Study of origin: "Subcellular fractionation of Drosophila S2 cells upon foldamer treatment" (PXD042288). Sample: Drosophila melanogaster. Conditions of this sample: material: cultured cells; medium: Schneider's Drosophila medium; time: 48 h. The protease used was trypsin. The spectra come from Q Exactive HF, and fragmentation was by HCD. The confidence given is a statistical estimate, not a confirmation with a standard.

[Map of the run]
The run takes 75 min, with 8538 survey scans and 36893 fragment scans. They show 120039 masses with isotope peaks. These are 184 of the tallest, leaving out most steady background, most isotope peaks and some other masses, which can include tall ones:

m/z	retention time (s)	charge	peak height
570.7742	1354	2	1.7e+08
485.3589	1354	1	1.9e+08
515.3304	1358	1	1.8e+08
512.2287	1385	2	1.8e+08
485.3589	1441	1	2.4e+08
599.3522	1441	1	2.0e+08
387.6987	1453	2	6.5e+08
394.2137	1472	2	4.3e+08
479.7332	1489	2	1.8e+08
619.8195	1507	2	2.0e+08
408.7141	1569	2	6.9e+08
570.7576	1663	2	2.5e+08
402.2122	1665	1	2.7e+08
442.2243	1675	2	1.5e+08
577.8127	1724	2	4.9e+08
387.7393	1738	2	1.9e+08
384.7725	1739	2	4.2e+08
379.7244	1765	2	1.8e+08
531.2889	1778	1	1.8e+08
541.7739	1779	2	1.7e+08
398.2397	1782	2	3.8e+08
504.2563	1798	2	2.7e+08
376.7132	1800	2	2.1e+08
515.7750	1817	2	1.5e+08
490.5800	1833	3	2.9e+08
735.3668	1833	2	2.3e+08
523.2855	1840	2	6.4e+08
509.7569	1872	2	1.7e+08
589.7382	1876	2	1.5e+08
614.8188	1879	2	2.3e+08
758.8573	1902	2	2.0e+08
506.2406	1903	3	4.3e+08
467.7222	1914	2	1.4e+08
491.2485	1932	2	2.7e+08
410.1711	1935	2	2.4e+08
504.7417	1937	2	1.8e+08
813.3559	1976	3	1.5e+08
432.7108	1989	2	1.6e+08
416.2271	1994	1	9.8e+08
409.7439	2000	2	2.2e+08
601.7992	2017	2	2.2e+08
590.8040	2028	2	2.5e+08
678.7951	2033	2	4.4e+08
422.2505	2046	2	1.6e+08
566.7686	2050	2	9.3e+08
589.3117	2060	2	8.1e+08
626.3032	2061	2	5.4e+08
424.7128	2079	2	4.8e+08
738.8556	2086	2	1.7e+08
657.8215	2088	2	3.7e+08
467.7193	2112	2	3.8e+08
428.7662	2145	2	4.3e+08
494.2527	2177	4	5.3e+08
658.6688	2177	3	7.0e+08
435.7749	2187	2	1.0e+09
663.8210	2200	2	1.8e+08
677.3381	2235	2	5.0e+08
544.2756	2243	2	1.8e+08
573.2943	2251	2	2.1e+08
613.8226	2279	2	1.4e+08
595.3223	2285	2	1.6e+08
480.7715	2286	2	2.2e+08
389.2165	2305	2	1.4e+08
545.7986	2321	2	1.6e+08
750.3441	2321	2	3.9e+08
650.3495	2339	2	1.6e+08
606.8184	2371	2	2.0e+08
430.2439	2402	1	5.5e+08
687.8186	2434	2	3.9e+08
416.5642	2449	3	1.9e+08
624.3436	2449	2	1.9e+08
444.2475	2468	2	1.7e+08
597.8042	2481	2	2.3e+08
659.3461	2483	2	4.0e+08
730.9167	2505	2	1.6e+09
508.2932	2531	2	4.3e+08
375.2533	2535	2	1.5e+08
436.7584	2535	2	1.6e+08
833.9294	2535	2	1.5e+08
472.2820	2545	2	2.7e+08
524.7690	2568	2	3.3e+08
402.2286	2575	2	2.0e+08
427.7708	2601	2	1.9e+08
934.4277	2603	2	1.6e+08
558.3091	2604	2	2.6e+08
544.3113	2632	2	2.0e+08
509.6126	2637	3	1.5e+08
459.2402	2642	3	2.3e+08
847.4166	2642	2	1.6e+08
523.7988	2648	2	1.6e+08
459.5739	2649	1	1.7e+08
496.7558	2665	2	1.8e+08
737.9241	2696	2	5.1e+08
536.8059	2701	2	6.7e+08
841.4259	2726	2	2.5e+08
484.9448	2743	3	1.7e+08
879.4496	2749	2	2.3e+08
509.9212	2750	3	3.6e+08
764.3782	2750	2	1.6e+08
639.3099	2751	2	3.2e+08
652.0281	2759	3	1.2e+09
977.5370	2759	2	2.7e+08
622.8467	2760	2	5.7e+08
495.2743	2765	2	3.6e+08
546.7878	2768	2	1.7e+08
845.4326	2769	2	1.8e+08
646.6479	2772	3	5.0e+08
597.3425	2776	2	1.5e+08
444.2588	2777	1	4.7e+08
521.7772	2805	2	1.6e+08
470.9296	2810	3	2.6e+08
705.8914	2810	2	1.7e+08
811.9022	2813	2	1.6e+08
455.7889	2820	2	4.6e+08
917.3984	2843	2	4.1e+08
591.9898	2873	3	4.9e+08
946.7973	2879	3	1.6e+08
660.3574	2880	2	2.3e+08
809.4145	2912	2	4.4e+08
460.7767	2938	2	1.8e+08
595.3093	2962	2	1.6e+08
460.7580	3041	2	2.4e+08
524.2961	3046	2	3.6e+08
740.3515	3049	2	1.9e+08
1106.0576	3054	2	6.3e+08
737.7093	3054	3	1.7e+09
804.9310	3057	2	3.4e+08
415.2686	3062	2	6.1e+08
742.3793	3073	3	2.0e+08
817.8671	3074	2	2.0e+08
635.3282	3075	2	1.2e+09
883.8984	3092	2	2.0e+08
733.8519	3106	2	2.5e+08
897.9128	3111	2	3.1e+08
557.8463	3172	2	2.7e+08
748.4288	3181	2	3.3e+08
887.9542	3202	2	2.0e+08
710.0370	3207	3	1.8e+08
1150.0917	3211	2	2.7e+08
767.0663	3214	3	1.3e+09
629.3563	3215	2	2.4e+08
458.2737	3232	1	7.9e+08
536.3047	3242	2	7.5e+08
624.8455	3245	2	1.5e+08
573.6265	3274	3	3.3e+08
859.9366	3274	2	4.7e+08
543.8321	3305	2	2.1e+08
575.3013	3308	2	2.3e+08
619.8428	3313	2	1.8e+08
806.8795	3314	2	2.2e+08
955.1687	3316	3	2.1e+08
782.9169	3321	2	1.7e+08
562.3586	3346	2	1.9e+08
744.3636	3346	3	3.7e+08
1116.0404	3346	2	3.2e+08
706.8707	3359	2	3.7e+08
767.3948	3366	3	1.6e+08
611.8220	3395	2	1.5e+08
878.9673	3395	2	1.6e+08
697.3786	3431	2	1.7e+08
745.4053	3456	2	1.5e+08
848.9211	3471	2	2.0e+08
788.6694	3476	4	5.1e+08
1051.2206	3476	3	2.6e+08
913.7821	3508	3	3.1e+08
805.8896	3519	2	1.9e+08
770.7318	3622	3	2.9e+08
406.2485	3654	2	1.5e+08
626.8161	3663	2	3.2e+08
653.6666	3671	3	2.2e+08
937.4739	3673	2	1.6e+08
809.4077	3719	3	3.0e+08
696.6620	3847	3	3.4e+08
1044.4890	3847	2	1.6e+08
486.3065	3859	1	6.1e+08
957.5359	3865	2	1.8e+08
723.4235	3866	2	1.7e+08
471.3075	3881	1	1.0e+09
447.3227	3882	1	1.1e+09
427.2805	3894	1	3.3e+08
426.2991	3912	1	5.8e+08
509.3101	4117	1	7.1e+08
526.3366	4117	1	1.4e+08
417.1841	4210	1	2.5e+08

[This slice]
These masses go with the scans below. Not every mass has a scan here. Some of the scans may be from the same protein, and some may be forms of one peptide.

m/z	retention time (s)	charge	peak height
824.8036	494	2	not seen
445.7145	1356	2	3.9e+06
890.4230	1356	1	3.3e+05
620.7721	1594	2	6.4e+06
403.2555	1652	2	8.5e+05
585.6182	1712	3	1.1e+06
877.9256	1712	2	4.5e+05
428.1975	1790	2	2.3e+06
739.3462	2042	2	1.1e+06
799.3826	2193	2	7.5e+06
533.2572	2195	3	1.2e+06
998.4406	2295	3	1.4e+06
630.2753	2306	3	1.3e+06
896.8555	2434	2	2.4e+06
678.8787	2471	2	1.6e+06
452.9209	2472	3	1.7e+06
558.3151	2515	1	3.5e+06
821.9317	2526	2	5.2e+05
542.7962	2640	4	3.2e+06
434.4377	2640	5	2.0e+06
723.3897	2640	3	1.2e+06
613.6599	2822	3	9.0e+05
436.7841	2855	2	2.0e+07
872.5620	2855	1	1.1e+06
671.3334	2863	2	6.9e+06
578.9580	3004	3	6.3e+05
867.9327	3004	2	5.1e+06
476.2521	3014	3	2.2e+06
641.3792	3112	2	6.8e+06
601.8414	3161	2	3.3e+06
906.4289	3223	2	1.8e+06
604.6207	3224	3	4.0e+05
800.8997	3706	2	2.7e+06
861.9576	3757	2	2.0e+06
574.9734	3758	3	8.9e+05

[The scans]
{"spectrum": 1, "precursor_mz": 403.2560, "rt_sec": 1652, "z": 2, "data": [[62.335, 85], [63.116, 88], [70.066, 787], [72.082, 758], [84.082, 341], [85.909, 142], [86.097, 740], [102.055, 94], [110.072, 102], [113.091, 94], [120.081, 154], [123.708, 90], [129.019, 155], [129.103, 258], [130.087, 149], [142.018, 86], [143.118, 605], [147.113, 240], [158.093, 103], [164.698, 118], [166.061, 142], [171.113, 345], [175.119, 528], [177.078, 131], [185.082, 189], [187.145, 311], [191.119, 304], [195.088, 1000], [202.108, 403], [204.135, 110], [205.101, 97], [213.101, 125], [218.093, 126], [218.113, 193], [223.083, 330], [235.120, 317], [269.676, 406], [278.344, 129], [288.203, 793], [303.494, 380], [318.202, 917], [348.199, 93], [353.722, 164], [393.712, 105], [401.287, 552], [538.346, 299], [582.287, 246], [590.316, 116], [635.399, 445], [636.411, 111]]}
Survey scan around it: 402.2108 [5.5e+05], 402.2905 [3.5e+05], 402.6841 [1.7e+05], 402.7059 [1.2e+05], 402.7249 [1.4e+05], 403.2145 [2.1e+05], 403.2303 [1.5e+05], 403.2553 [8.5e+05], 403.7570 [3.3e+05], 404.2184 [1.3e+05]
Interpreted peaks:
- 175.12: y1
- 288.20: y2
- 401.29: y3
- 538.35: y4
- 269.68: y4^2
- 635.40: y5
- 318.20: y5^2
- 353.72: y6^2
- 171.11: b2
- 158.09: y1-NH3
- 143.12: a2
- 235.12: internal-PH
- 70.07: imm(P)
- 72.08: imm(V)
- 86.10: imm(L/I)
- 110.07: imm(H)
Putative peptide: VAPHIIR - 0.95
Protein: Probable serine hydrolase (kraken, O18391) (or a close relative)

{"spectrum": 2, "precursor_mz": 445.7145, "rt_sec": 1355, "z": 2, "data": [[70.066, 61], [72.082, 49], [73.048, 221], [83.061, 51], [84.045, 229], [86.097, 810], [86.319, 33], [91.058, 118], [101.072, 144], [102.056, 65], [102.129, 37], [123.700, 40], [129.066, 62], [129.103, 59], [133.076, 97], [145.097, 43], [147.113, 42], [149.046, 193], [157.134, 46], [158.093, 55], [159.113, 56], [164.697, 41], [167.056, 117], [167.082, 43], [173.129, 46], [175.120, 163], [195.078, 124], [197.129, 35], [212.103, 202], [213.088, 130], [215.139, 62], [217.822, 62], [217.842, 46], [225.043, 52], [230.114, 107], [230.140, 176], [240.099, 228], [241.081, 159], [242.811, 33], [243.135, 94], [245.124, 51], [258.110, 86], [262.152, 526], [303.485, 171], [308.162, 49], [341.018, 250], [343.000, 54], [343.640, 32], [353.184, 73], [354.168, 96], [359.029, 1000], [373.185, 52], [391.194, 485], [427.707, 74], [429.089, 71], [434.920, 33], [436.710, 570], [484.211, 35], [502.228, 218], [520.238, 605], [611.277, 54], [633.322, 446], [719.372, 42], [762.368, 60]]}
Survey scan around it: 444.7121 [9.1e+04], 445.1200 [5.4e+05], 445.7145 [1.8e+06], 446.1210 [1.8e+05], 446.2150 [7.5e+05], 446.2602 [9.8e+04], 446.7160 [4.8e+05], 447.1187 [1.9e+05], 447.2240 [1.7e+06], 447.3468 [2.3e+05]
Interpreted peaks:
- 175.12: y1
- 262.15: y2
- 391.19: y3
- 520.24: y4
- 633.32: y5
- 762.37: y6
- 258.11: b2
- 158.09: y1-NH3
- 245.12: y2-NH3
- 373.19: y3-H2O
- 502.23: y4-H2O
- 308.16: y5-H2O^2
- 240.10: b2-H2O
- 241.08: b2-NH3
- 353.18: b3-H2O
- 354.17: b3-NH3
- 611.28: b5-H2O
- 101.07: a1
- 230.11: a2
- 436.71: precursor-H2O^2
- 215.14: internal-EL-CO
- 243.14: internal-EL
- 84.05: imm(E-H2O)
- 86.10: imm(L/I)
- 102.06: imm(E)
Putative peptide: QELEESR - 0.99
Protein: Probable prefoldin subunit 6 (Pfdn6, Q9VW56)

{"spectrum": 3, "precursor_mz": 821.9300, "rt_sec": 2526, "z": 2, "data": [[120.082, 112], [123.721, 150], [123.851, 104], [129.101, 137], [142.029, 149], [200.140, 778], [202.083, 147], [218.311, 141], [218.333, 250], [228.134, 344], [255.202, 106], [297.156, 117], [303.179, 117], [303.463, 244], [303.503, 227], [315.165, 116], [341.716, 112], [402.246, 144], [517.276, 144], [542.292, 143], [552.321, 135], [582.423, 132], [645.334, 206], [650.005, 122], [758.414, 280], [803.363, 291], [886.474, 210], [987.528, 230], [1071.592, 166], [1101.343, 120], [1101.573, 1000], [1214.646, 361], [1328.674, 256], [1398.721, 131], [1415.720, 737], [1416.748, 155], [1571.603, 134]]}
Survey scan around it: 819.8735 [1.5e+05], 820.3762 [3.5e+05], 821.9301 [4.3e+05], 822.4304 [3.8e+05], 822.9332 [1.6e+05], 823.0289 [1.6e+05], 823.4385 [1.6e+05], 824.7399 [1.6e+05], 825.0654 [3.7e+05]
Interpreted peaks:
- 303.18: y2
- 402.25: y3
- 517.28: y4
- 645.33: y5
- 758.41: y6
- 886.47: y7
- 987.53: y8
- 1101.57: y9
- 1214.65: y10
- 1415.72: y12
- 228.13: b2
- 315.17: b3
- 542.29: b5
- 297.16: b3-H2O
- 200.14: a2
- 202.08: internal-SN
Putative peptide: NISNINTQLQDVQR - 0.99
Protein: Secretory 22, isoform B (Sec22, M9PGI6)

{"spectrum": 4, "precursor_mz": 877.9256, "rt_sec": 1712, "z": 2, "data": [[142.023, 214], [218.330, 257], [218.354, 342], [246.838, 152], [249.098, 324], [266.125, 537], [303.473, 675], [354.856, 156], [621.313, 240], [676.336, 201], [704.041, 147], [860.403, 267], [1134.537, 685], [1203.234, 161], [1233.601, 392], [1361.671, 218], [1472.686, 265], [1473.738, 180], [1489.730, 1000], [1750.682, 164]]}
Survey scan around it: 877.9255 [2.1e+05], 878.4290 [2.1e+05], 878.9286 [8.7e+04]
Interpreted peaks:
- 676.34: y6
- 1134.54: y10
- 1233.60: y11
- 1361.67: y12
- 1489.73: y13
- 266.13: b2
- 621.31: b5
- 1472.69: y13-NH3
- 249.10: b2-NH3
Putative peptide: HQQQVSLEEAQNTSR - 0.90
Protein: Ras-like protein 2 (Ras64B, P04388)

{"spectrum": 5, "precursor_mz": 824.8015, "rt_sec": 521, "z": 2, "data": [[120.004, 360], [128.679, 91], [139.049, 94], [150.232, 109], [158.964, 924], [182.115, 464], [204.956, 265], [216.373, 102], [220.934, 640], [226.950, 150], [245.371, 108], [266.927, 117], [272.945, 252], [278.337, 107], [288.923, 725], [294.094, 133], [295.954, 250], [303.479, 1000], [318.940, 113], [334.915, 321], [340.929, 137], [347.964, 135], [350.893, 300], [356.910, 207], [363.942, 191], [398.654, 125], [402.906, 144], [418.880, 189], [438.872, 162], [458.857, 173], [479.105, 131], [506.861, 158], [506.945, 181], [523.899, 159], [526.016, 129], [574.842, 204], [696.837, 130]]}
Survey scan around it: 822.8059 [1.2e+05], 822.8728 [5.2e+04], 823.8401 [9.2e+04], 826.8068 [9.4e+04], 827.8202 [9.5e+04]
Interpreted peaks: none
Putative peptide: not identified

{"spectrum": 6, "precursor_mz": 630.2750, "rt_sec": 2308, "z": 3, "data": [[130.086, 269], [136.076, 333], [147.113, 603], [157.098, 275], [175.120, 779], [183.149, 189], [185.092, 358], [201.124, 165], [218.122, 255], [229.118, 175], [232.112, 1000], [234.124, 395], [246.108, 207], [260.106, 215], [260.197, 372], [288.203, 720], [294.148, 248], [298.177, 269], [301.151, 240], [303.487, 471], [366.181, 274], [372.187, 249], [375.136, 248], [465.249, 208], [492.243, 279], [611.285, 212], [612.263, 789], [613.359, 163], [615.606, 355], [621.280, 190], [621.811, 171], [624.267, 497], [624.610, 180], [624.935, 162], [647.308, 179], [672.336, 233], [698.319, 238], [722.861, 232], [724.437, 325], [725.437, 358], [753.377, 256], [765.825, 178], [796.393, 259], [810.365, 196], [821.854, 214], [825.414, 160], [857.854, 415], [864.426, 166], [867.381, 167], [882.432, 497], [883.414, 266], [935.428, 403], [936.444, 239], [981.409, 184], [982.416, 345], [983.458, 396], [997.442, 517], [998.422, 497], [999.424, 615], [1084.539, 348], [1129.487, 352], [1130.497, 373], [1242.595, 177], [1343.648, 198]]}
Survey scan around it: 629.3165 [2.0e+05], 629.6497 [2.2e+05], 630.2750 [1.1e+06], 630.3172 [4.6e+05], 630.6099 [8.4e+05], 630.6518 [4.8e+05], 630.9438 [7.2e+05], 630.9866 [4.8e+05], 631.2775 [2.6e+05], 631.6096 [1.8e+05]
Interpreted peaks: none
Putative peptide: not identified

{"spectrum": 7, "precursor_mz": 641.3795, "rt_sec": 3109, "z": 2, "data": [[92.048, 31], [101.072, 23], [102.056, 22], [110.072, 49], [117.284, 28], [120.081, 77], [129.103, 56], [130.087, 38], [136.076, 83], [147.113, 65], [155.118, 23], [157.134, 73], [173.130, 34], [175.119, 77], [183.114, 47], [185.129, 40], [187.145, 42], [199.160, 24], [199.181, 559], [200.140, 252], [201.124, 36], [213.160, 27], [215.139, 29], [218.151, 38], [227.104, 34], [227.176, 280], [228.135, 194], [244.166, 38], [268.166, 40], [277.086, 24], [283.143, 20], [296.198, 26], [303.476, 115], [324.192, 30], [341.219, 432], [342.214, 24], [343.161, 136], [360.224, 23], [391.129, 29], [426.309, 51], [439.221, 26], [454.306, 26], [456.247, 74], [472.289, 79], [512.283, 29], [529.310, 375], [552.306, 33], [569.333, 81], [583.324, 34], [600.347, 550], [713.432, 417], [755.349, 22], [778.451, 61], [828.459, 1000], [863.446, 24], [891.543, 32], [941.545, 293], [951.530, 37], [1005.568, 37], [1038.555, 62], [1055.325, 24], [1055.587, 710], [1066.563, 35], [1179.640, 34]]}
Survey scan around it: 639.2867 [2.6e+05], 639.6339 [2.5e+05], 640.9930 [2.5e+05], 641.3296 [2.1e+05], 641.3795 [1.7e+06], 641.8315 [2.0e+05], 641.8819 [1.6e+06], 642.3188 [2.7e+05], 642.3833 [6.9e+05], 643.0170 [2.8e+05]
Interpreted peaks:
- 175.12: y1
- 472.29: y4
- 529.31: y5
- 600.35: y6
- 713.43: y7
- 828.46: y8
- 941.55: y9
- 1055.59: y10
- 227.18: b2
- 341.22: b3
- 454.31: b4
- 569.33: b5
- 512.28: y5-NH3
- 583.32: y6-NH3
- 1038.56: y10-NH3
- 324.19: b3-NH3
- 552.31: b5-NH3
- 199.18: a2
- 426.31: a4
- 157.13: internal-IA-CO
- 173.13: internal-TV-CO
- 183.11: internal-TV-H2O
- 185.13: internal-IA
- 200.14: internal-IN-CO
- 201.12: internal-TV
- 228.14: internal-IN
- 343.16: internal-NID
- 456.25: internal-INID
Putative peptide: LINIDIAGPTVR - 0.99
Protein: Probable serine hydrolase (kraken, O18391)

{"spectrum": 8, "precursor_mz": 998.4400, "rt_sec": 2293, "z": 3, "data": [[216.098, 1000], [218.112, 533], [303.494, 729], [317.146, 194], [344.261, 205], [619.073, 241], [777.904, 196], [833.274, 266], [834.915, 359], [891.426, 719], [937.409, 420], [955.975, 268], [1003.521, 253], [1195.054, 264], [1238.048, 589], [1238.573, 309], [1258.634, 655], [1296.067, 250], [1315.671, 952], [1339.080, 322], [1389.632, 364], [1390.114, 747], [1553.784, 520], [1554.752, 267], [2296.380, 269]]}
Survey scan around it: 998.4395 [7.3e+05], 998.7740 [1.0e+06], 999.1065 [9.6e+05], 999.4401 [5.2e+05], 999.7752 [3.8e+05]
Interpreted peaks:
- 1003.52: y10
- 1258.63: y13
- 1315.67: y14
- 1553.78: y16
- 834.92: y17^2
- 891.43: y18^2
- 1238.05: y24^2
- 1339.08: y26^2
- 1389.63: y27^2
- 216.10: b2
- 317.15: b3
- 833.27: b8-NH3
Putative peptide: SQTSDSDESM[Oxidation]QIDTHGPGTSGGLGQSELR - 0.90
Protein: COP9 signalosome complex subunit 7 (CSN7, Q9V4S8)

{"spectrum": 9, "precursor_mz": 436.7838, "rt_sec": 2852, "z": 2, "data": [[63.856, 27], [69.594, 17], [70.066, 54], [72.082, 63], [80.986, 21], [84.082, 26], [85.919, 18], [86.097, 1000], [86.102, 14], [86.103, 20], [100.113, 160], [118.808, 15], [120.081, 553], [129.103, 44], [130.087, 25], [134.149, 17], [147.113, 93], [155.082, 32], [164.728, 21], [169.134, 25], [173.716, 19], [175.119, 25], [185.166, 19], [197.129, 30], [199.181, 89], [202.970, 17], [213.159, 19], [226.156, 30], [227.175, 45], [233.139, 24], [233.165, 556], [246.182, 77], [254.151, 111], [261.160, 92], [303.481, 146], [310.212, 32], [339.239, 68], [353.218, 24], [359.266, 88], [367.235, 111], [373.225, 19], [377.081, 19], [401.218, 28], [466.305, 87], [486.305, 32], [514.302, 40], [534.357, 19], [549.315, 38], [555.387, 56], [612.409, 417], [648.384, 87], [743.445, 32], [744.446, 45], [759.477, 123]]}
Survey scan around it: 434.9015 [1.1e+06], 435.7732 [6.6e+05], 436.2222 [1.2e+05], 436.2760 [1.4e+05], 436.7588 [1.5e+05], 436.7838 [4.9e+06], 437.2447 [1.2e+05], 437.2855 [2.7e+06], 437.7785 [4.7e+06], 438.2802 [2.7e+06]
Interpreted peaks:
- 147.11: y1
- 246.18: y2
- 359.27: y3
- 555.39: y5
- 612.41: y6
- 759.48: y7
- 261.16: b2
- 514.30: b5
- 129.10: y1-H2O
- 130.09: y1-NH3
- 233.17: a2
- 486.31: a5
- 155.08: internal-GP
- 169.13: internal-PV-CO
- 185.17: internal-VL-CO
- 197.13: internal-PV
- 213.16: internal-VL
- 254.15: internal-GPV
- 310.21: internal-PVL
- 367.24: internal-GPVL
- 401.22: internal-FGPV
- 70.07: imm(P)
- 72.08: imm(V)
- 84.08: imm(K-NH3)
- 86.10: imm(L/I)
- 120.08: imm(F)
Putative peptide: LFGPVLVK - 0.99
Protein: Probable prefoldin subunit 6 (Pfdn6, Q9VW56)

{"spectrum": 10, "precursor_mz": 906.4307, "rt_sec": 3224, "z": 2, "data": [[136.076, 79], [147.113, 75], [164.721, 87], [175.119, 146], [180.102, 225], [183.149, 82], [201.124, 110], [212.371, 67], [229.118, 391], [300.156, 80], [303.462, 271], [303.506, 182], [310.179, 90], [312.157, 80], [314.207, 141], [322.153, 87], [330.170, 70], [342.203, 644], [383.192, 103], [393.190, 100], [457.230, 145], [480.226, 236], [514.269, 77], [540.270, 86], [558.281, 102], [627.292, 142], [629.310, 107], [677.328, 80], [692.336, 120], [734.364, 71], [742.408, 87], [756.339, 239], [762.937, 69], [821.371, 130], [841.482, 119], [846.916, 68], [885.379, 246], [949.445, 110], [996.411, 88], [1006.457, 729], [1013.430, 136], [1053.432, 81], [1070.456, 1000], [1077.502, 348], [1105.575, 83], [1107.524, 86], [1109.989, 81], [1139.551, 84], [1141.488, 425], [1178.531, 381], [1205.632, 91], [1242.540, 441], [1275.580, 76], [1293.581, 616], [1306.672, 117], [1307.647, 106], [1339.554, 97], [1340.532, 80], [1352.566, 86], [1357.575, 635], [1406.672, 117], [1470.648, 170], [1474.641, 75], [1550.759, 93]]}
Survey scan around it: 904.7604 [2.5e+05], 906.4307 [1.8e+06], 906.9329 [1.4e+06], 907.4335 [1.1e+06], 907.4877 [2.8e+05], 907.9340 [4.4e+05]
Interpreted peaks:
- 175.12: y1
- 322.15: y2
- 393.19: y3
- 480.23: y4
- 627.29: y5
- 756.34: y6
- 885.38: y7
- 1013.43: y8
- 1070.46: y9
- 1141.49: y10
- 1242.54: y11
- 1357.58: y12
- 1470.65: y13
- 229.12: b2
- 342.20: b3
- 742.41: b7
- 692.34: y6-CH4SO
- 996.41: y8-NH3
- 1006.46: y9-CH4SO
- 1053.43: y9-NH3
- 1077.50: y10-CH4SO
- 1339.55: y12-H2O
- 1340.53: y12-NH3
- 201.12: a2
- 314.21: a3
- 457.23: internal-DILD
Putative peptide: LDILDTAGQEEFSAM[Oxidation]R - 0.99
Protein: Ras-like protein 2 (Ras64B, P04388)

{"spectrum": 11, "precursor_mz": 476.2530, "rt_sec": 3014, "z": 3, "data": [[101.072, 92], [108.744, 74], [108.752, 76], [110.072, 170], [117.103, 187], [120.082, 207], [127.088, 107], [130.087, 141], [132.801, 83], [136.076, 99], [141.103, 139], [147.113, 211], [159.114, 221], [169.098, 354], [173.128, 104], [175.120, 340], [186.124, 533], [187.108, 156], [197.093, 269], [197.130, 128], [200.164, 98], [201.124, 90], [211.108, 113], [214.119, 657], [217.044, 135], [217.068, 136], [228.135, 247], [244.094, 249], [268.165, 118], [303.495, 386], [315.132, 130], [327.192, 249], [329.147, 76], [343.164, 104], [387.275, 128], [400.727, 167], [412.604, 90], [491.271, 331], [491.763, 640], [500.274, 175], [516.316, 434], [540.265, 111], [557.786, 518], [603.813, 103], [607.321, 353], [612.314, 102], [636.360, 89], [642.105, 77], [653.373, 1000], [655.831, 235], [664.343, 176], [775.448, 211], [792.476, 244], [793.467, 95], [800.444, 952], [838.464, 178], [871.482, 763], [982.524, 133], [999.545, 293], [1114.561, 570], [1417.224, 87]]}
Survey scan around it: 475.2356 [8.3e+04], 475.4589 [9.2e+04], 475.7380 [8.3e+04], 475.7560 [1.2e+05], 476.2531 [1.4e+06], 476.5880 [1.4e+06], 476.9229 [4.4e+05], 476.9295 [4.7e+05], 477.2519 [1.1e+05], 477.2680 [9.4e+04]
Interpreted peaks:
- 175.12: y1
- 387.28: y3
- 516.32: y4
- 653.37: y5
- 327.19: y5^2
- 800.44: y6
- 400.73: y6^2
- 871.48: y7
- 999.55: y8
- 500.27: y8^2
- 1114.56: y9
- 557.79: y9^2
- 607.32: y10^2
- 664.34: y11^2
- 214.12: b2
- 982.52: y8-NH3
- 491.27: y8-H2O^2
- 491.76: y8-NH3^2
- 655.83: y11-NH3^2
- 197.09: b2-NH3
- 186.12: a2
- 244.09: internal-DQ
- 315.13: internal-DQA
- 329.15: internal-NVD
- 343.16: internal-VDQ
- 101.07: imm(Q)
- 110.07: imm(H)
- 120.08: imm(F)
Putative peptide: VNVDQAFHELVR - 0.99
Protein: Ras-like protein 2 (Ras64B, P04388)

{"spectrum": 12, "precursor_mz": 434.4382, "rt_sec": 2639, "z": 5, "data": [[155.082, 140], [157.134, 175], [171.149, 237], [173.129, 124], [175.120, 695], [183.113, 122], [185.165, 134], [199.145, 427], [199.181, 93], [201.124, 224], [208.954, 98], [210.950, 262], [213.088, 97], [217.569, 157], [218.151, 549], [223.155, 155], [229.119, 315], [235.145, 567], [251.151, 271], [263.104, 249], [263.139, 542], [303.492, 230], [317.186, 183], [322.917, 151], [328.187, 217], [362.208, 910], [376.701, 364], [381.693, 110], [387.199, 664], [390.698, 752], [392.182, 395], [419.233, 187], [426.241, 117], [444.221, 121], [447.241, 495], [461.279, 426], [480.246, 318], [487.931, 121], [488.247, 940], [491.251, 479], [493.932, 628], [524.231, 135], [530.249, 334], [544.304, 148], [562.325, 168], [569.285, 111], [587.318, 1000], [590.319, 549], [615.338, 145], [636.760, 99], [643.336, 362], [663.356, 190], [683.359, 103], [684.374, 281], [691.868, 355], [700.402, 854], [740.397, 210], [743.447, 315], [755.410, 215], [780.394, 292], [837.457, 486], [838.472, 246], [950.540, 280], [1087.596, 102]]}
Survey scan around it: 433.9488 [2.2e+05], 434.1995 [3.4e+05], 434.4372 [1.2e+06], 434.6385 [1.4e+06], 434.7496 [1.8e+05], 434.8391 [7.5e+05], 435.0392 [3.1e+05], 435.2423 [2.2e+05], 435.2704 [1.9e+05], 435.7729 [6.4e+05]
Interpreted peaks:
- 175.12: y1
- 387.20: y3
- 488.25: y4
- 587.32: y5
- 700.40: y6
- 837.46: y7
- 419.23: y7^2
- 950.54: y8
- 1087.60: y9
- 544.30: y9^2
- 663.36: y11^2
- 691.87: y12^2
- 740.40: y13^2
- 493.93: y13^3
- 199.15: b2
- 362.21: b3
- 461.28: b4
- 590.32: b5
- 683.36: y12-NH3^2
- 171.15: a2
- 562.33: a5
- 155.08: internal-PG
- 173.13: internal-VT-CO
- 183.11: internal-VT-H2O
- 201.12: internal-VT
- 213.09: internal-PD
- 223.16: internal-HL-CO
- 229.12: internal-VE
- 235.15: internal-VY-CO
- 251.15: internal-HL
- 263.14: internal-VY
- 328.19: internal-VEV
- 392.18: internal-YVE
- 491.25: internal-VYVE
- 530.25: internal-PGTHH
- 643.34: internal-PGTHHL
Putative peptide: VVYVEVPGTHHLHLVTPDR - 0.99
Protein: Probable serine hydrolase (kraken, O18391)

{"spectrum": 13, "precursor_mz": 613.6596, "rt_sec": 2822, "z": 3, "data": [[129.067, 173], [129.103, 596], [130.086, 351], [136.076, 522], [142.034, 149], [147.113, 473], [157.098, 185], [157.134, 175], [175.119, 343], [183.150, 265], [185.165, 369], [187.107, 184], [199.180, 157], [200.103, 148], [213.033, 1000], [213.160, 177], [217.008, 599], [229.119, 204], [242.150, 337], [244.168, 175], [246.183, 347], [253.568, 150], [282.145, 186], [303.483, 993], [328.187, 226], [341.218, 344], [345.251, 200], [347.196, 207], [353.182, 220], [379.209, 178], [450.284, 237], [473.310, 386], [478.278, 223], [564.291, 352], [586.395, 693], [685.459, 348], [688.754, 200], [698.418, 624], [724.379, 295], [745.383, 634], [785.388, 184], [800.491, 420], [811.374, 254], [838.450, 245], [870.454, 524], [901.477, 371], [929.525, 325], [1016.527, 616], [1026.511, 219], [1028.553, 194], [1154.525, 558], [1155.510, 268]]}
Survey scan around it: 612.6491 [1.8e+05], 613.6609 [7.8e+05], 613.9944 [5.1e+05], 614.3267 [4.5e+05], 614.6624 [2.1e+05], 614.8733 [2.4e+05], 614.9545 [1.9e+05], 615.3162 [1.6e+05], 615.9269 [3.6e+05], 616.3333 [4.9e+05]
Interpreted peaks:
- 147.11: y1
- 246.18: y2
- 345.25: y3
- 473.31: y4
- 586.40: y5
- 685.46: y6
- 800.49: y7
- 929.53: y8
- 785.39: y14^2
- 870.45: y16^2
- 157.10: b2
- 341.22: b4
- 478.28: b5
- 724.38: b7
- 1154.53: b11
- 130.09: y1-NH3
- 838.45: y16-CH4SO^2
- 129.10: a2
- 450.28: a5
- 242.15: internal-GIA
- 328.19: internal-DVI
- 379.21: internal-GIAH
Putative peptide: VGIAHVM[Oxidation]ADEDVIQVVK - 0.99
Protein: AT06125p (Dmel\CG6195, Q9VDV2)

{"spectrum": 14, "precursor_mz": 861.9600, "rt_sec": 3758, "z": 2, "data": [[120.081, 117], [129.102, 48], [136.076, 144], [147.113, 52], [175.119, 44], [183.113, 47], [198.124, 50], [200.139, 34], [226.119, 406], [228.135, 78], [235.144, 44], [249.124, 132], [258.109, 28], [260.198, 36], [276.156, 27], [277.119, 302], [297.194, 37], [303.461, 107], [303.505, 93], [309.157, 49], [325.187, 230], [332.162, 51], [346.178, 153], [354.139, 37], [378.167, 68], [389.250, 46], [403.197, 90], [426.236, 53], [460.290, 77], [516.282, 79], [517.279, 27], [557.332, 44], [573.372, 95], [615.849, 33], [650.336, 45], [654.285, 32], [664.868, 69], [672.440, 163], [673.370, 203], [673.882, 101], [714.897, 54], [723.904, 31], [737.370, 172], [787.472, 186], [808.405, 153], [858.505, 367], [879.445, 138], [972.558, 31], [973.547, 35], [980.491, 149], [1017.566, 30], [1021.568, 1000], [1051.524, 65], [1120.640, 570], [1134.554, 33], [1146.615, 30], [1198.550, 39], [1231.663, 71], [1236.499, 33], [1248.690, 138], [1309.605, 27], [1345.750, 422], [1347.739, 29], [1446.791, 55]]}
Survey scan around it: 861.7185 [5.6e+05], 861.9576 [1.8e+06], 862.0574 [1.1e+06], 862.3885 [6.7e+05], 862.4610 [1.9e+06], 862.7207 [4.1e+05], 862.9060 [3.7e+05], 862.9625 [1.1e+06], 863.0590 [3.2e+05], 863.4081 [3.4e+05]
Interpreted peaks:
- 175.12: y1
- 389.25: y3
- 460.29: y4
- 573.37: y5
- 672.44: y6
- 787.47: y7
- 858.51: y8
- 1021.57: y9
- 1120.64: y10
- 1248.69: y11
- 1345.75: y12
- 673.37: y12^2
- 1446.79: y13
- 723.90: y13^2
- 277.12: b2
- 378.17: b3
- 1231.66: y11-NH3
- 615.85: y11-H2O^2
- 664.87: y12-NH3^2
- 714.90: y13-H2O^2
- 249.12: a2
- 198.12: internal-PQ-CO
- 200.14: internal-QV-CO
- 226.12: internal-PQ
- 228.14: internal-QV
- 325.19: internal-PQV
- 426.24: internal-TPQV
- 120.08: imm(F)
- 136.08: imm(Y)
Putative peptide: FETPQVYADVIATLR - 0.99
Protein: Probable serine hydrolase (kraken, O18391)

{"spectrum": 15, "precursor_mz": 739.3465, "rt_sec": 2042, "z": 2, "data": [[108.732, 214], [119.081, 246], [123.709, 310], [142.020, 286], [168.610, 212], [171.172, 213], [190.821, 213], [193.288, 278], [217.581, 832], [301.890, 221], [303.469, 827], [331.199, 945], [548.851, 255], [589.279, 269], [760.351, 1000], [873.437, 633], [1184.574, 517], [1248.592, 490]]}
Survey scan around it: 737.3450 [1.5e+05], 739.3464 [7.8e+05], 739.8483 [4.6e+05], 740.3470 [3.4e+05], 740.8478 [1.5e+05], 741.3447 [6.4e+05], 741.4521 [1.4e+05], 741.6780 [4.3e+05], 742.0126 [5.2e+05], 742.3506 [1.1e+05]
Interpreted peaks:
- 331.20: y3
- 589.28: y5
- 760.35: y7
- 873.44: y8
- 1248.59: y11
Putative peptide: TQDM[Oxidation]LLGNEEPSK - 0.90
Protein: COP9 signalosome complex subunit 7 (CSN7, Q9V4S8)

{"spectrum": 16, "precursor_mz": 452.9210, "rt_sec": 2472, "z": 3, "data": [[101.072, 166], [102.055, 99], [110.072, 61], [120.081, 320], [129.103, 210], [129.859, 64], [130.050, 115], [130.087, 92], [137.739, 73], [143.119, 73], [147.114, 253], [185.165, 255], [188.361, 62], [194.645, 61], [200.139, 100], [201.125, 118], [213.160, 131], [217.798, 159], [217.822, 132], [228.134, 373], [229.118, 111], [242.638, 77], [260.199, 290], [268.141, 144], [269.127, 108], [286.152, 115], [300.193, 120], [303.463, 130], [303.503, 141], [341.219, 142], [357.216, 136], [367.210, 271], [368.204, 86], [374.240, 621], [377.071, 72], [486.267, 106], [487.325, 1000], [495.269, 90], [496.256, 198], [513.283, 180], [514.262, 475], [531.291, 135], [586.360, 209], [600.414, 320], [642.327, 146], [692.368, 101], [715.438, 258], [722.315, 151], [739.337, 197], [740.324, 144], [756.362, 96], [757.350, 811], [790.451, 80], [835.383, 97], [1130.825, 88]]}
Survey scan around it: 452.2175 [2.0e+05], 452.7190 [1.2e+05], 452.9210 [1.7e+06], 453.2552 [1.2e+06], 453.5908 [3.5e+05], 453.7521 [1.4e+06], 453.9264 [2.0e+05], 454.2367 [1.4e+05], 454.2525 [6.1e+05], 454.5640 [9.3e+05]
Interpreted peaks:
- 147.11: y1
- 260.20: y2
- 374.24: y3
- 487.33: y4
- 600.41: y5
- 715.44: y6
- 286.15: b2
- 514.26: b4
- 642.33: b5
- 757.35: b6
- 129.10: y1-H2O
- 130.09: y1-NH3
- 357.22: y3-NH3
- 268.14: b2-H2O
- 269.13: b2-NH3
- 367.21: b3-H2O
- 496.26: b4-H2O
- 739.34: b6-H2O
- 740.32: b6-NH3
- 102.06: a1
- 486.27: a4
- 200.14: internal-IN-CO
- 201.13: internal-VE-CO
- 228.13: internal-IN
- 229.12: internal-VE
- 341.22: internal-LIN
- 513.28: internal-RVEQ
- 101.07: imm(Q)
Putative peptide: ERVEQDLINLK - 0.99
Protein: COP9 signalosome complex subunit 7 (CSN7, Q9V4S8)

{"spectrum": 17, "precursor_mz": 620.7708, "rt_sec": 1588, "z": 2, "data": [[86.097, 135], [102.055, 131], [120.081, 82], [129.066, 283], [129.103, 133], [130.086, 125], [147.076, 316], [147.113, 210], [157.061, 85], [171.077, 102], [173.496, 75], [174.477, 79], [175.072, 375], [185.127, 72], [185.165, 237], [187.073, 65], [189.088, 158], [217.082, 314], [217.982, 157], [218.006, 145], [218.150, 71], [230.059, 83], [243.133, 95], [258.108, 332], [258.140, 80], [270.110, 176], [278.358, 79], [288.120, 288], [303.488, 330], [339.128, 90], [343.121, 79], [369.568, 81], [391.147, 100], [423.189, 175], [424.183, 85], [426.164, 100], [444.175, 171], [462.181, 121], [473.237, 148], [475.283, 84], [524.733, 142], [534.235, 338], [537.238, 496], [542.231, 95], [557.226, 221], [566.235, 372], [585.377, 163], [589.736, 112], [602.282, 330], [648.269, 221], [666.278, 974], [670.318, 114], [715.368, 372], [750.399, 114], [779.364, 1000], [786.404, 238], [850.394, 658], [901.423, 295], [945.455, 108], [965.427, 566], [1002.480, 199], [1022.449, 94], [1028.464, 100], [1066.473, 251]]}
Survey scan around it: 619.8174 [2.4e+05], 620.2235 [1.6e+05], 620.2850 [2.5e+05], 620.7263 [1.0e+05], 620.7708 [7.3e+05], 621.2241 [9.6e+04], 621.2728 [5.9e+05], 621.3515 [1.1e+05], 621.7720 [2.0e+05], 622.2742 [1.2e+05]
Interpreted peaks:
- 147.11: y1
- 423.19: y3
- 537.24: y4
- 666.28: y5
- 779.36: y6
- 850.39: y7
- 965.43: y8
- 1066.47: y9
- 175.07: b2
- 391.15: b4
- 462.18: b5
- 129.10: y1-H2O
- 130.09: y1-NH3
- 473.24: y4-CH4SO
- 602.28: y5-CH4SO
- 648.27: y5-H2O
- 715.37: y6-CH4SO
- 786.40: y7-CH4SO
- 901.42: y8-CH4SO
- 1002.48: y9-CH4SO
- 524.73: y9-H2O^2
- 157.06: b2-H2O
- 258.11: b3-H2O
- 444.18: b5-H2O
- 147.08: a2
- 171.08: internal-ST-H2O
- 185.13: internal-AL
- 187.07: internal-DA
- 189.09: internal-ST
- 217.08: internal-TD
- 243.13: internal-LE
- 270.11: internal-TDA-H2O
- 288.12: internal-TDA
- 86.10: imm(L/I)
- 102.06: imm(E)
Putative peptide: SSTDALENM[Oxidation]EK - 0.99
Protein: Probable prefoldin subunit 6 (Pfdn6, Q9VW56)

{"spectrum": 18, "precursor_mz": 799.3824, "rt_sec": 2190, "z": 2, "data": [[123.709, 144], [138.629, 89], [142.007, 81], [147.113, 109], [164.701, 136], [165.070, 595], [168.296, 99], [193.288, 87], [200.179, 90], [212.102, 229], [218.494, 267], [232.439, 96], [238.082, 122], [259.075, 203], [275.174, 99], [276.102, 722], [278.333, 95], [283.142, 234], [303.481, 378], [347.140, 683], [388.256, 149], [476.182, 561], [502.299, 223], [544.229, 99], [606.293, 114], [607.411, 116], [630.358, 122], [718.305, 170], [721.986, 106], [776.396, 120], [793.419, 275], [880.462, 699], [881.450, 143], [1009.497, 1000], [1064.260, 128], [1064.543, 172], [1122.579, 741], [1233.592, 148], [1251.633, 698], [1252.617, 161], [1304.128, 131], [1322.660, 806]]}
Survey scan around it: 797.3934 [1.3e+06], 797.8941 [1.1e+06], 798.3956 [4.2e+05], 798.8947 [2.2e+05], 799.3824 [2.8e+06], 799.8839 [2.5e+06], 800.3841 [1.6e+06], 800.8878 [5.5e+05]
Interpreted peaks:
- 147.11: y1
- 275.17: y2
- 388.26: y3
- 502.30: y4
- 630.36: y5
- 793.42: y6
- 880.46: y7
- 1009.50: y8
- 1122.58: y9
- 1251.63: y10
- 1322.66: y11
- 276.10: b2
- 347.14: b3
- 476.18: b4
- 718.31: b6
- 776.40: y6-NH3
- 212.10: b2-CH4SO
- 259.08: b2-NH3
- 283.14: b3-CH4SO
Putative peptide: M[Oxidation]QAEIESYQNLQK - 0.99
Protein: Probable prefoldin subunit 6 (Pfdn6, Q9VW56)

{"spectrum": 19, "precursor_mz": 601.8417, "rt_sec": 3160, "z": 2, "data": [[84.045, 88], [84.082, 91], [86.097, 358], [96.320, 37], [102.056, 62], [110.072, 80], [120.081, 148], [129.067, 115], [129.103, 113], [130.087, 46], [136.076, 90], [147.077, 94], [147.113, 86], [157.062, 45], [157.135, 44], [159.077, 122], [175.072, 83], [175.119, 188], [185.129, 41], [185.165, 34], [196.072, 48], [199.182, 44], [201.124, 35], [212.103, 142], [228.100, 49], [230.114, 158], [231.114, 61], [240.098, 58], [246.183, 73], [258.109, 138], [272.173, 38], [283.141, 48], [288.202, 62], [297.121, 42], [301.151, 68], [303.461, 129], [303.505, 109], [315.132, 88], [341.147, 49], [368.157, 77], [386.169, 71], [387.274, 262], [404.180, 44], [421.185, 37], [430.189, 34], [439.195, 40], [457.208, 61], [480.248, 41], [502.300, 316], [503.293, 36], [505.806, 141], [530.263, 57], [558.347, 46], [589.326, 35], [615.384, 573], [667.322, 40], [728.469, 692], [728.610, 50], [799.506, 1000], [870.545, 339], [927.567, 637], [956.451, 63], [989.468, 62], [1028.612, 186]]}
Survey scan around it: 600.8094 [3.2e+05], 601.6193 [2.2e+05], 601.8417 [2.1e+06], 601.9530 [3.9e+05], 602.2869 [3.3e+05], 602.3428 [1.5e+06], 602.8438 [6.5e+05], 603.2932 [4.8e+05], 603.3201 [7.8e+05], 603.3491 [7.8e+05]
Interpreted peaks:
- 175.12: y1
- 288.20: y2
- 387.27: y3
- 502.30: y4
- 615.38: y5
- 728.47: y6
- 799.51: y7
- 870.55: y8
- 927.57: y9
- 1028.61: y10
- 175.07: b2
- 404.18: b5
- 505.81: y10-H2O^2
- 157.06: b2-H2O
- 258.11: b3-H2O
- 315.13: b4-H2O
- 386.17: b5-H2O
- 457.21: b6-H2O
- 147.08: a2
- 129.07: internal-GA
- 157.14: internal-AL-CO
- 159.08: internal-TG
- 185.13: internal-AL
- 212.10: internal-TGA-H2O
- 230.11: internal-TGA
- 301.15: internal-TGAA
- 86.10: imm(L/I)
Putative peptide: SSTGAALLDVIR - 0.99
Protein: COP9 signalosome complex subunit 7 (CSN7, Q9V4S8)

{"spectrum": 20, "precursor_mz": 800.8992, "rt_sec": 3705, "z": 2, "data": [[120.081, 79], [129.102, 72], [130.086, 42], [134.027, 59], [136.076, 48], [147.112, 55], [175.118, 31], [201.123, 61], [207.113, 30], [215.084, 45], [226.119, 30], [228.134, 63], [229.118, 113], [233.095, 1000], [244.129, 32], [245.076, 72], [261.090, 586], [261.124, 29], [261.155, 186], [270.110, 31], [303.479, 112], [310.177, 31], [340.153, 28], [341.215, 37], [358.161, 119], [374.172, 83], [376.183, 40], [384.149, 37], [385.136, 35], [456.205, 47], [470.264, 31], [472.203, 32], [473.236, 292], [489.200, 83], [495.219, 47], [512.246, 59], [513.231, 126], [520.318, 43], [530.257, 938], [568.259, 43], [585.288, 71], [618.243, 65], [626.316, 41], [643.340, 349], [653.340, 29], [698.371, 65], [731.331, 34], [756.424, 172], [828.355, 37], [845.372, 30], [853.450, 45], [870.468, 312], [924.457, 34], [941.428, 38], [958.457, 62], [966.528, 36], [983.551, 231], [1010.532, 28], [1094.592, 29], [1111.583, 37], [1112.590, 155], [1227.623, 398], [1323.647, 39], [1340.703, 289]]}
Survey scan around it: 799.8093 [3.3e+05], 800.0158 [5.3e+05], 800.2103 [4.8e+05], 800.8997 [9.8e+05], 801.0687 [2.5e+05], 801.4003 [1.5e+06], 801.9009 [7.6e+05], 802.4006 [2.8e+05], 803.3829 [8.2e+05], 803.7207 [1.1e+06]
Interpreted peaks:
- 147.11: y1
- 261.16: y2
- 376.18: y3
- 473.24: y4
- 530.26: y5
- 643.34: y6
- 756.42: y7
- 870.47: y8
- 983.55: y9
- 1112.59: y10
- 1227.62: y11
- 1340.70: y12
- 261.09: b2
- 374.17: b3
- 489.20: b4
- 618.24: b5
- 731.33: b6
- 845.37: b7
- 958.46: b8
- 129.10: y1-H2O
- 130.09: y1-NH3
- 244.13: y2-NH3
- 456.21: y4-NH3
- 512.25: y5-H2O
- 513.23: y5-NH3
- 626.32: y6-NH3
- 966.53: y9-NH3
- 1094.59: y10-H2O
- 941.43: b8-NH3
- 134.03: a1
- 233.10: a2
- 201.12: internal-LD-CO
- 228.13: internal-LN
- 229.12: internal-LD
- 245.08: internal-DE
- 270.11: internal-GPD
- 340.15: internal-LDE-H2O
- 341.22: internal-LNL
- 358.16: internal-LDE
- 384.15: internal-GPDN
- 470.26: internal-ELNL
- 472.20: internal-DELN
Putative peptide: C[+58.0055]VLDELNLLGPDNK - 0.90
Protein: Probable prefoldin subunit 6 (Pfdn6, Q9VW56)

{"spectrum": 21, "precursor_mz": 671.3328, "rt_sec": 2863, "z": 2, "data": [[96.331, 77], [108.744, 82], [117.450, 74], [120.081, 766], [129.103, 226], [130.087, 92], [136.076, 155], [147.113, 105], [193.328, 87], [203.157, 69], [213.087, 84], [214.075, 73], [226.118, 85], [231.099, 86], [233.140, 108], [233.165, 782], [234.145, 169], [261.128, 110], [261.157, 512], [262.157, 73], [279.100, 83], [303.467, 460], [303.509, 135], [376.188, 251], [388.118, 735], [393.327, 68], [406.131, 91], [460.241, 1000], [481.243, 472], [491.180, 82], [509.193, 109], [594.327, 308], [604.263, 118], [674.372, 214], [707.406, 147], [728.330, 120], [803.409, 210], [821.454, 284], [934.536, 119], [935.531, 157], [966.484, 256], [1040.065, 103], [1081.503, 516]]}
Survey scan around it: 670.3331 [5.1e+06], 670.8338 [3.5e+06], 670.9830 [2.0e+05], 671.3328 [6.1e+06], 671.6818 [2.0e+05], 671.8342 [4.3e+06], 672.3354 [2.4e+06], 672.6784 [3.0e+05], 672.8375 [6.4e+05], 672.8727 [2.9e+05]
Interpreted peaks:
- 147.11: y1
- 234.15: y2
- 460.24: y4
- 674.37: y6
- 803.41: y7
- 966.48: y8
- 1081.50: y9
- 261.16: b2
- 376.19: b3
- 129.10: y1-H2O
- 130.09: y1-NH3
- 233.17: a2
- 213.09: internal-ET-H2O
- 231.10: internal-ET
- 279.10: internal-DY
- 120.08: imm(F)
- 136.08: imm(Y)
Putative peptide: FLDYETLPESK - 0.99
Protein: Probable serine hydrolase (kraken, O18391)

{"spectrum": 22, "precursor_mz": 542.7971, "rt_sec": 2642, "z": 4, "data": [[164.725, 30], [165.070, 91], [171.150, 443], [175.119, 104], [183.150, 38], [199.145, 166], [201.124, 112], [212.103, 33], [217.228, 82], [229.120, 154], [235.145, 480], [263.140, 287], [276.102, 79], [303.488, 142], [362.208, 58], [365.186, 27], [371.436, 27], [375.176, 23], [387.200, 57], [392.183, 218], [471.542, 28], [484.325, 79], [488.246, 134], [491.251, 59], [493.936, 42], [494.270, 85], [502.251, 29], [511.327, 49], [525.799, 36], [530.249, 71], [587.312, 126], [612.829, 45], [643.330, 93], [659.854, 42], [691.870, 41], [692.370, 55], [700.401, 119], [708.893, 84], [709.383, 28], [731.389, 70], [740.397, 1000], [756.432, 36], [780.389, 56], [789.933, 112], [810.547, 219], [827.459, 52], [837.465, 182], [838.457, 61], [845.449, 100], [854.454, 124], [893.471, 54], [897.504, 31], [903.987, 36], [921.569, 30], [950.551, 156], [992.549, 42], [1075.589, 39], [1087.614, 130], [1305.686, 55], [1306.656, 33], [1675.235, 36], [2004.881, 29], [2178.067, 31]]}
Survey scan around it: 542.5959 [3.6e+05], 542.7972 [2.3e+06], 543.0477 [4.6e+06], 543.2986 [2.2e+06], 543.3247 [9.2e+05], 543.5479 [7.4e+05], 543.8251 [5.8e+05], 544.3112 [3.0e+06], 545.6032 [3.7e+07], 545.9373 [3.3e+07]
Same neutral mass as scan 12, at another charge and at about the same time. Shared peaks include scan 12's y5, y6, y7, y8, y9, y12^2, y13^2 and y13^3.
Interpreted peaks:
- 175.12: y1
- 387.20: y3
- 488.25: y4
- 587.31: y5
- 700.40: y6
- 837.47: y7
- 950.55: y8
- 1087.61: y9
- 612.83: y10^2
- 691.87: y12^2
- 740.40: y13^2
- 493.94: y13^3
- 789.93: y14^2
- 854.45: y15^2
- 903.99: y16^2
- 199.15: b2
- 362.21: b3
- 731.39: y13-H2O^2
- 845.45: y15-H2O^2
- 171.15: a2
- 201.12: internal-VT
- 229.12: internal-VE
- 235.15: internal-VY-CO
- 263.14: internal-VY
- 392.18: internal-YVE
- 491.25: internal-VYVE
- 530.25: internal-PGTHH
- 643.33: internal-PGTHHL
- 692.37: y12^2 M+1
Putative peptide: VVYVEVPGTHHLHLVTPDR - 0.99
Protein: Probable serine hydrolase (kraken, O18391)

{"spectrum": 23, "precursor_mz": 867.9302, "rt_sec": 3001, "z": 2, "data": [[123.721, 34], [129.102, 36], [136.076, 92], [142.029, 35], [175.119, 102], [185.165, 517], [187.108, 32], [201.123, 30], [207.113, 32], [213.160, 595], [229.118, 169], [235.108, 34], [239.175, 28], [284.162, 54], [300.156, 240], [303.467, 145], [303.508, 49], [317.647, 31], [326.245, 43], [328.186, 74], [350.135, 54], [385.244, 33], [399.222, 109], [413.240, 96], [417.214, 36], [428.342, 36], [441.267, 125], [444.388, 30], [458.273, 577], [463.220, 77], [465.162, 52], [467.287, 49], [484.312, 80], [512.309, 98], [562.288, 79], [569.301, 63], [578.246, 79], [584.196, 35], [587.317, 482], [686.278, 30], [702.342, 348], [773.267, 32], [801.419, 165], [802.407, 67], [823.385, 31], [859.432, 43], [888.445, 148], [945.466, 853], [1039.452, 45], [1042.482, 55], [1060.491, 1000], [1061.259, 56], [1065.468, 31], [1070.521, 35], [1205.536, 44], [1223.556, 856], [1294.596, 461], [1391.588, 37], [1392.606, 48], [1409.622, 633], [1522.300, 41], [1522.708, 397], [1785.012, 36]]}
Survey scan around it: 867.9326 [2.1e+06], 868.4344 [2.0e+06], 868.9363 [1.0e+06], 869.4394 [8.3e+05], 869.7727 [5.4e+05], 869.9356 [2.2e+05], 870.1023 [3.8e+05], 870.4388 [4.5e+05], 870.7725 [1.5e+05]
Interpreted peaks:
- 175.12: y1
- 458.27: y4
- 587.32: y5
- 702.34: y6
- 801.42: y7
- 888.45: y8
- 945.47: y9
- 1060.49: y10
- 1223.56: y11
- 1294.60: y12
- 1409.62: y13
- 1522.71: y14
- 213.16: b2
- 326.25: b3
- 441.27: b4
- 512.31: b5
- 569.30: y5-H2O
- 1042.48: y10-H2O
- 1205.54: y11-H2O
- 1392.61: y13-NH3
- 185.17: a2
- 484.31: a5
- 187.11: internal-SV
- 201.12: internal-LD-CO
- 207.11: internal-AY-CO
- 229.12: internal-LD
- 235.11: internal-AY
- 284.16: internal-PSV
- 300.16: internal-LDA
- 328.19: internal-VLD
- 350.14: internal-DAY
- 399.22: internal-VLDA
- 463.22: internal-LDAY
- 465.16: internal-DAYD
- 136.08: imm(Y)
Putative peptide: LVLDAYDGSVDEPSVR - 0.99
Protein: Probable serine hydrolase (kraken, O18391)

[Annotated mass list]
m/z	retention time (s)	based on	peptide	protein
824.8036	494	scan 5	unassigned	-
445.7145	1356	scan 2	QELEESR	Pfdn6
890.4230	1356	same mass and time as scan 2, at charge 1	QELEESR	Pfdn6
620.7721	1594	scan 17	SSTDALENM[Oxidation]EK	Pfdn6
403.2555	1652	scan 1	VAPHIIR	kraken (or a close relative)
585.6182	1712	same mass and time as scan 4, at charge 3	HQQQVSLEEAQNTSR	Ras64B
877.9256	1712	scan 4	HQQQVSLEEAQNTSR	Ras64B
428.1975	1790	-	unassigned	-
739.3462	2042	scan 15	TQDM[Oxidation]LLGNEEPSK	CSN7
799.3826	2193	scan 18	M[Oxidation]QAEIESYQNLQK	Pfdn6
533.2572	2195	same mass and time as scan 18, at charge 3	M[Oxidation]QAEIESYQNLQK	Pfdn6
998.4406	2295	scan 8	SQTSDSDESM[Oxidation]QIDTHGPGTSGGLGQSELR	CSN7
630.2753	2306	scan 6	unassigned	-
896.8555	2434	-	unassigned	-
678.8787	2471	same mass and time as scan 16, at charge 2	ERVEQDLINLK	CSN7
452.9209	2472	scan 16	ERVEQDLINLK	CSN7
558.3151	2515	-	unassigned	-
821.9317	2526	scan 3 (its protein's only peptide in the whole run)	NISNINTQLQDVQR	Sec22 (rests on one peptide)
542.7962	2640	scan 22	VVYVEVPGTHHLHLVTPDR	kraken
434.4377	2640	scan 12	VVYVEVPGTHHLHLVTPDR	kraken
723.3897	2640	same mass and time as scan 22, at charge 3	VVYVEVPGTHHLHLVTPDR	kraken
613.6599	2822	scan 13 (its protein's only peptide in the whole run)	VGIAHVM[Oxidation]ADEDVIQVVK	AT06125p (Q9VDV2) (rests on one peptide)
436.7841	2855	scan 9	LFGPVLVK	Pfdn6
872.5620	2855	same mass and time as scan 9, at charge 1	LFGPVLVK	Pfdn6
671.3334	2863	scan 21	FLDYETLPESK	kraken
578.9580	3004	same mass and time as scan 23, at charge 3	LVLDAYDGSVDEPSVR	kraken
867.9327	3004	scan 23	LVLDAYDGSVDEPSVR	kraken
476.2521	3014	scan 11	VNVDQAFHELVR	Ras64B
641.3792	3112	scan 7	LINIDIAGPTVR	kraken
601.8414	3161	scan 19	SSTGAALLDVIR	CSN7
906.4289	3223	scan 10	LDILDTAGQEEFSAM[Oxidation]R	Ras64B
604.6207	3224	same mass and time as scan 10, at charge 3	LDILDTAGQEEFSAM[Oxidation]R	Ras64B
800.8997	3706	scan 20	C[+58.0055]VLDELNLLGPDNK	Pfdn6
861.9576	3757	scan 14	FETPQVYADVIATLR	kraken
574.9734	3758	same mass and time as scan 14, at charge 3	FETPQVYADVIATLR	kraken

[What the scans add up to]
- Scans 1, 7, 12, 14, 21, 22 and 23: 6 peptides of Probable serine hydrolase (kraken, O18391). These scans cover residues 158-169, 185-195, 207-222, 281-295 and 301-326 of its 331 residues. 1 of the peptides could also come from a close relative.
- Scans 2, 9, 17, 18 and 20: 5 peptides of Probable prefoldin subunit 6 (Pfdn6, Q9VW56). These scans cover residues 12-24, 45-58, 62-76 and 92-102 of its 125 residues.
- Scans 4, 10 and 11: 3 peptides of Ras-like protein 2 (Ras64B, P04388). These scans cover residues 55-70, 124-138 and 153-164 of its 192 residues.
- Scans 8, 15, 16 and 19: 4 peptides of COP9 signalosome complex subunit 7 (CSN7, Q9V4S8). These scans cover residues 2-14, 29-40, 215-225 and 230-258 of its 278 residues.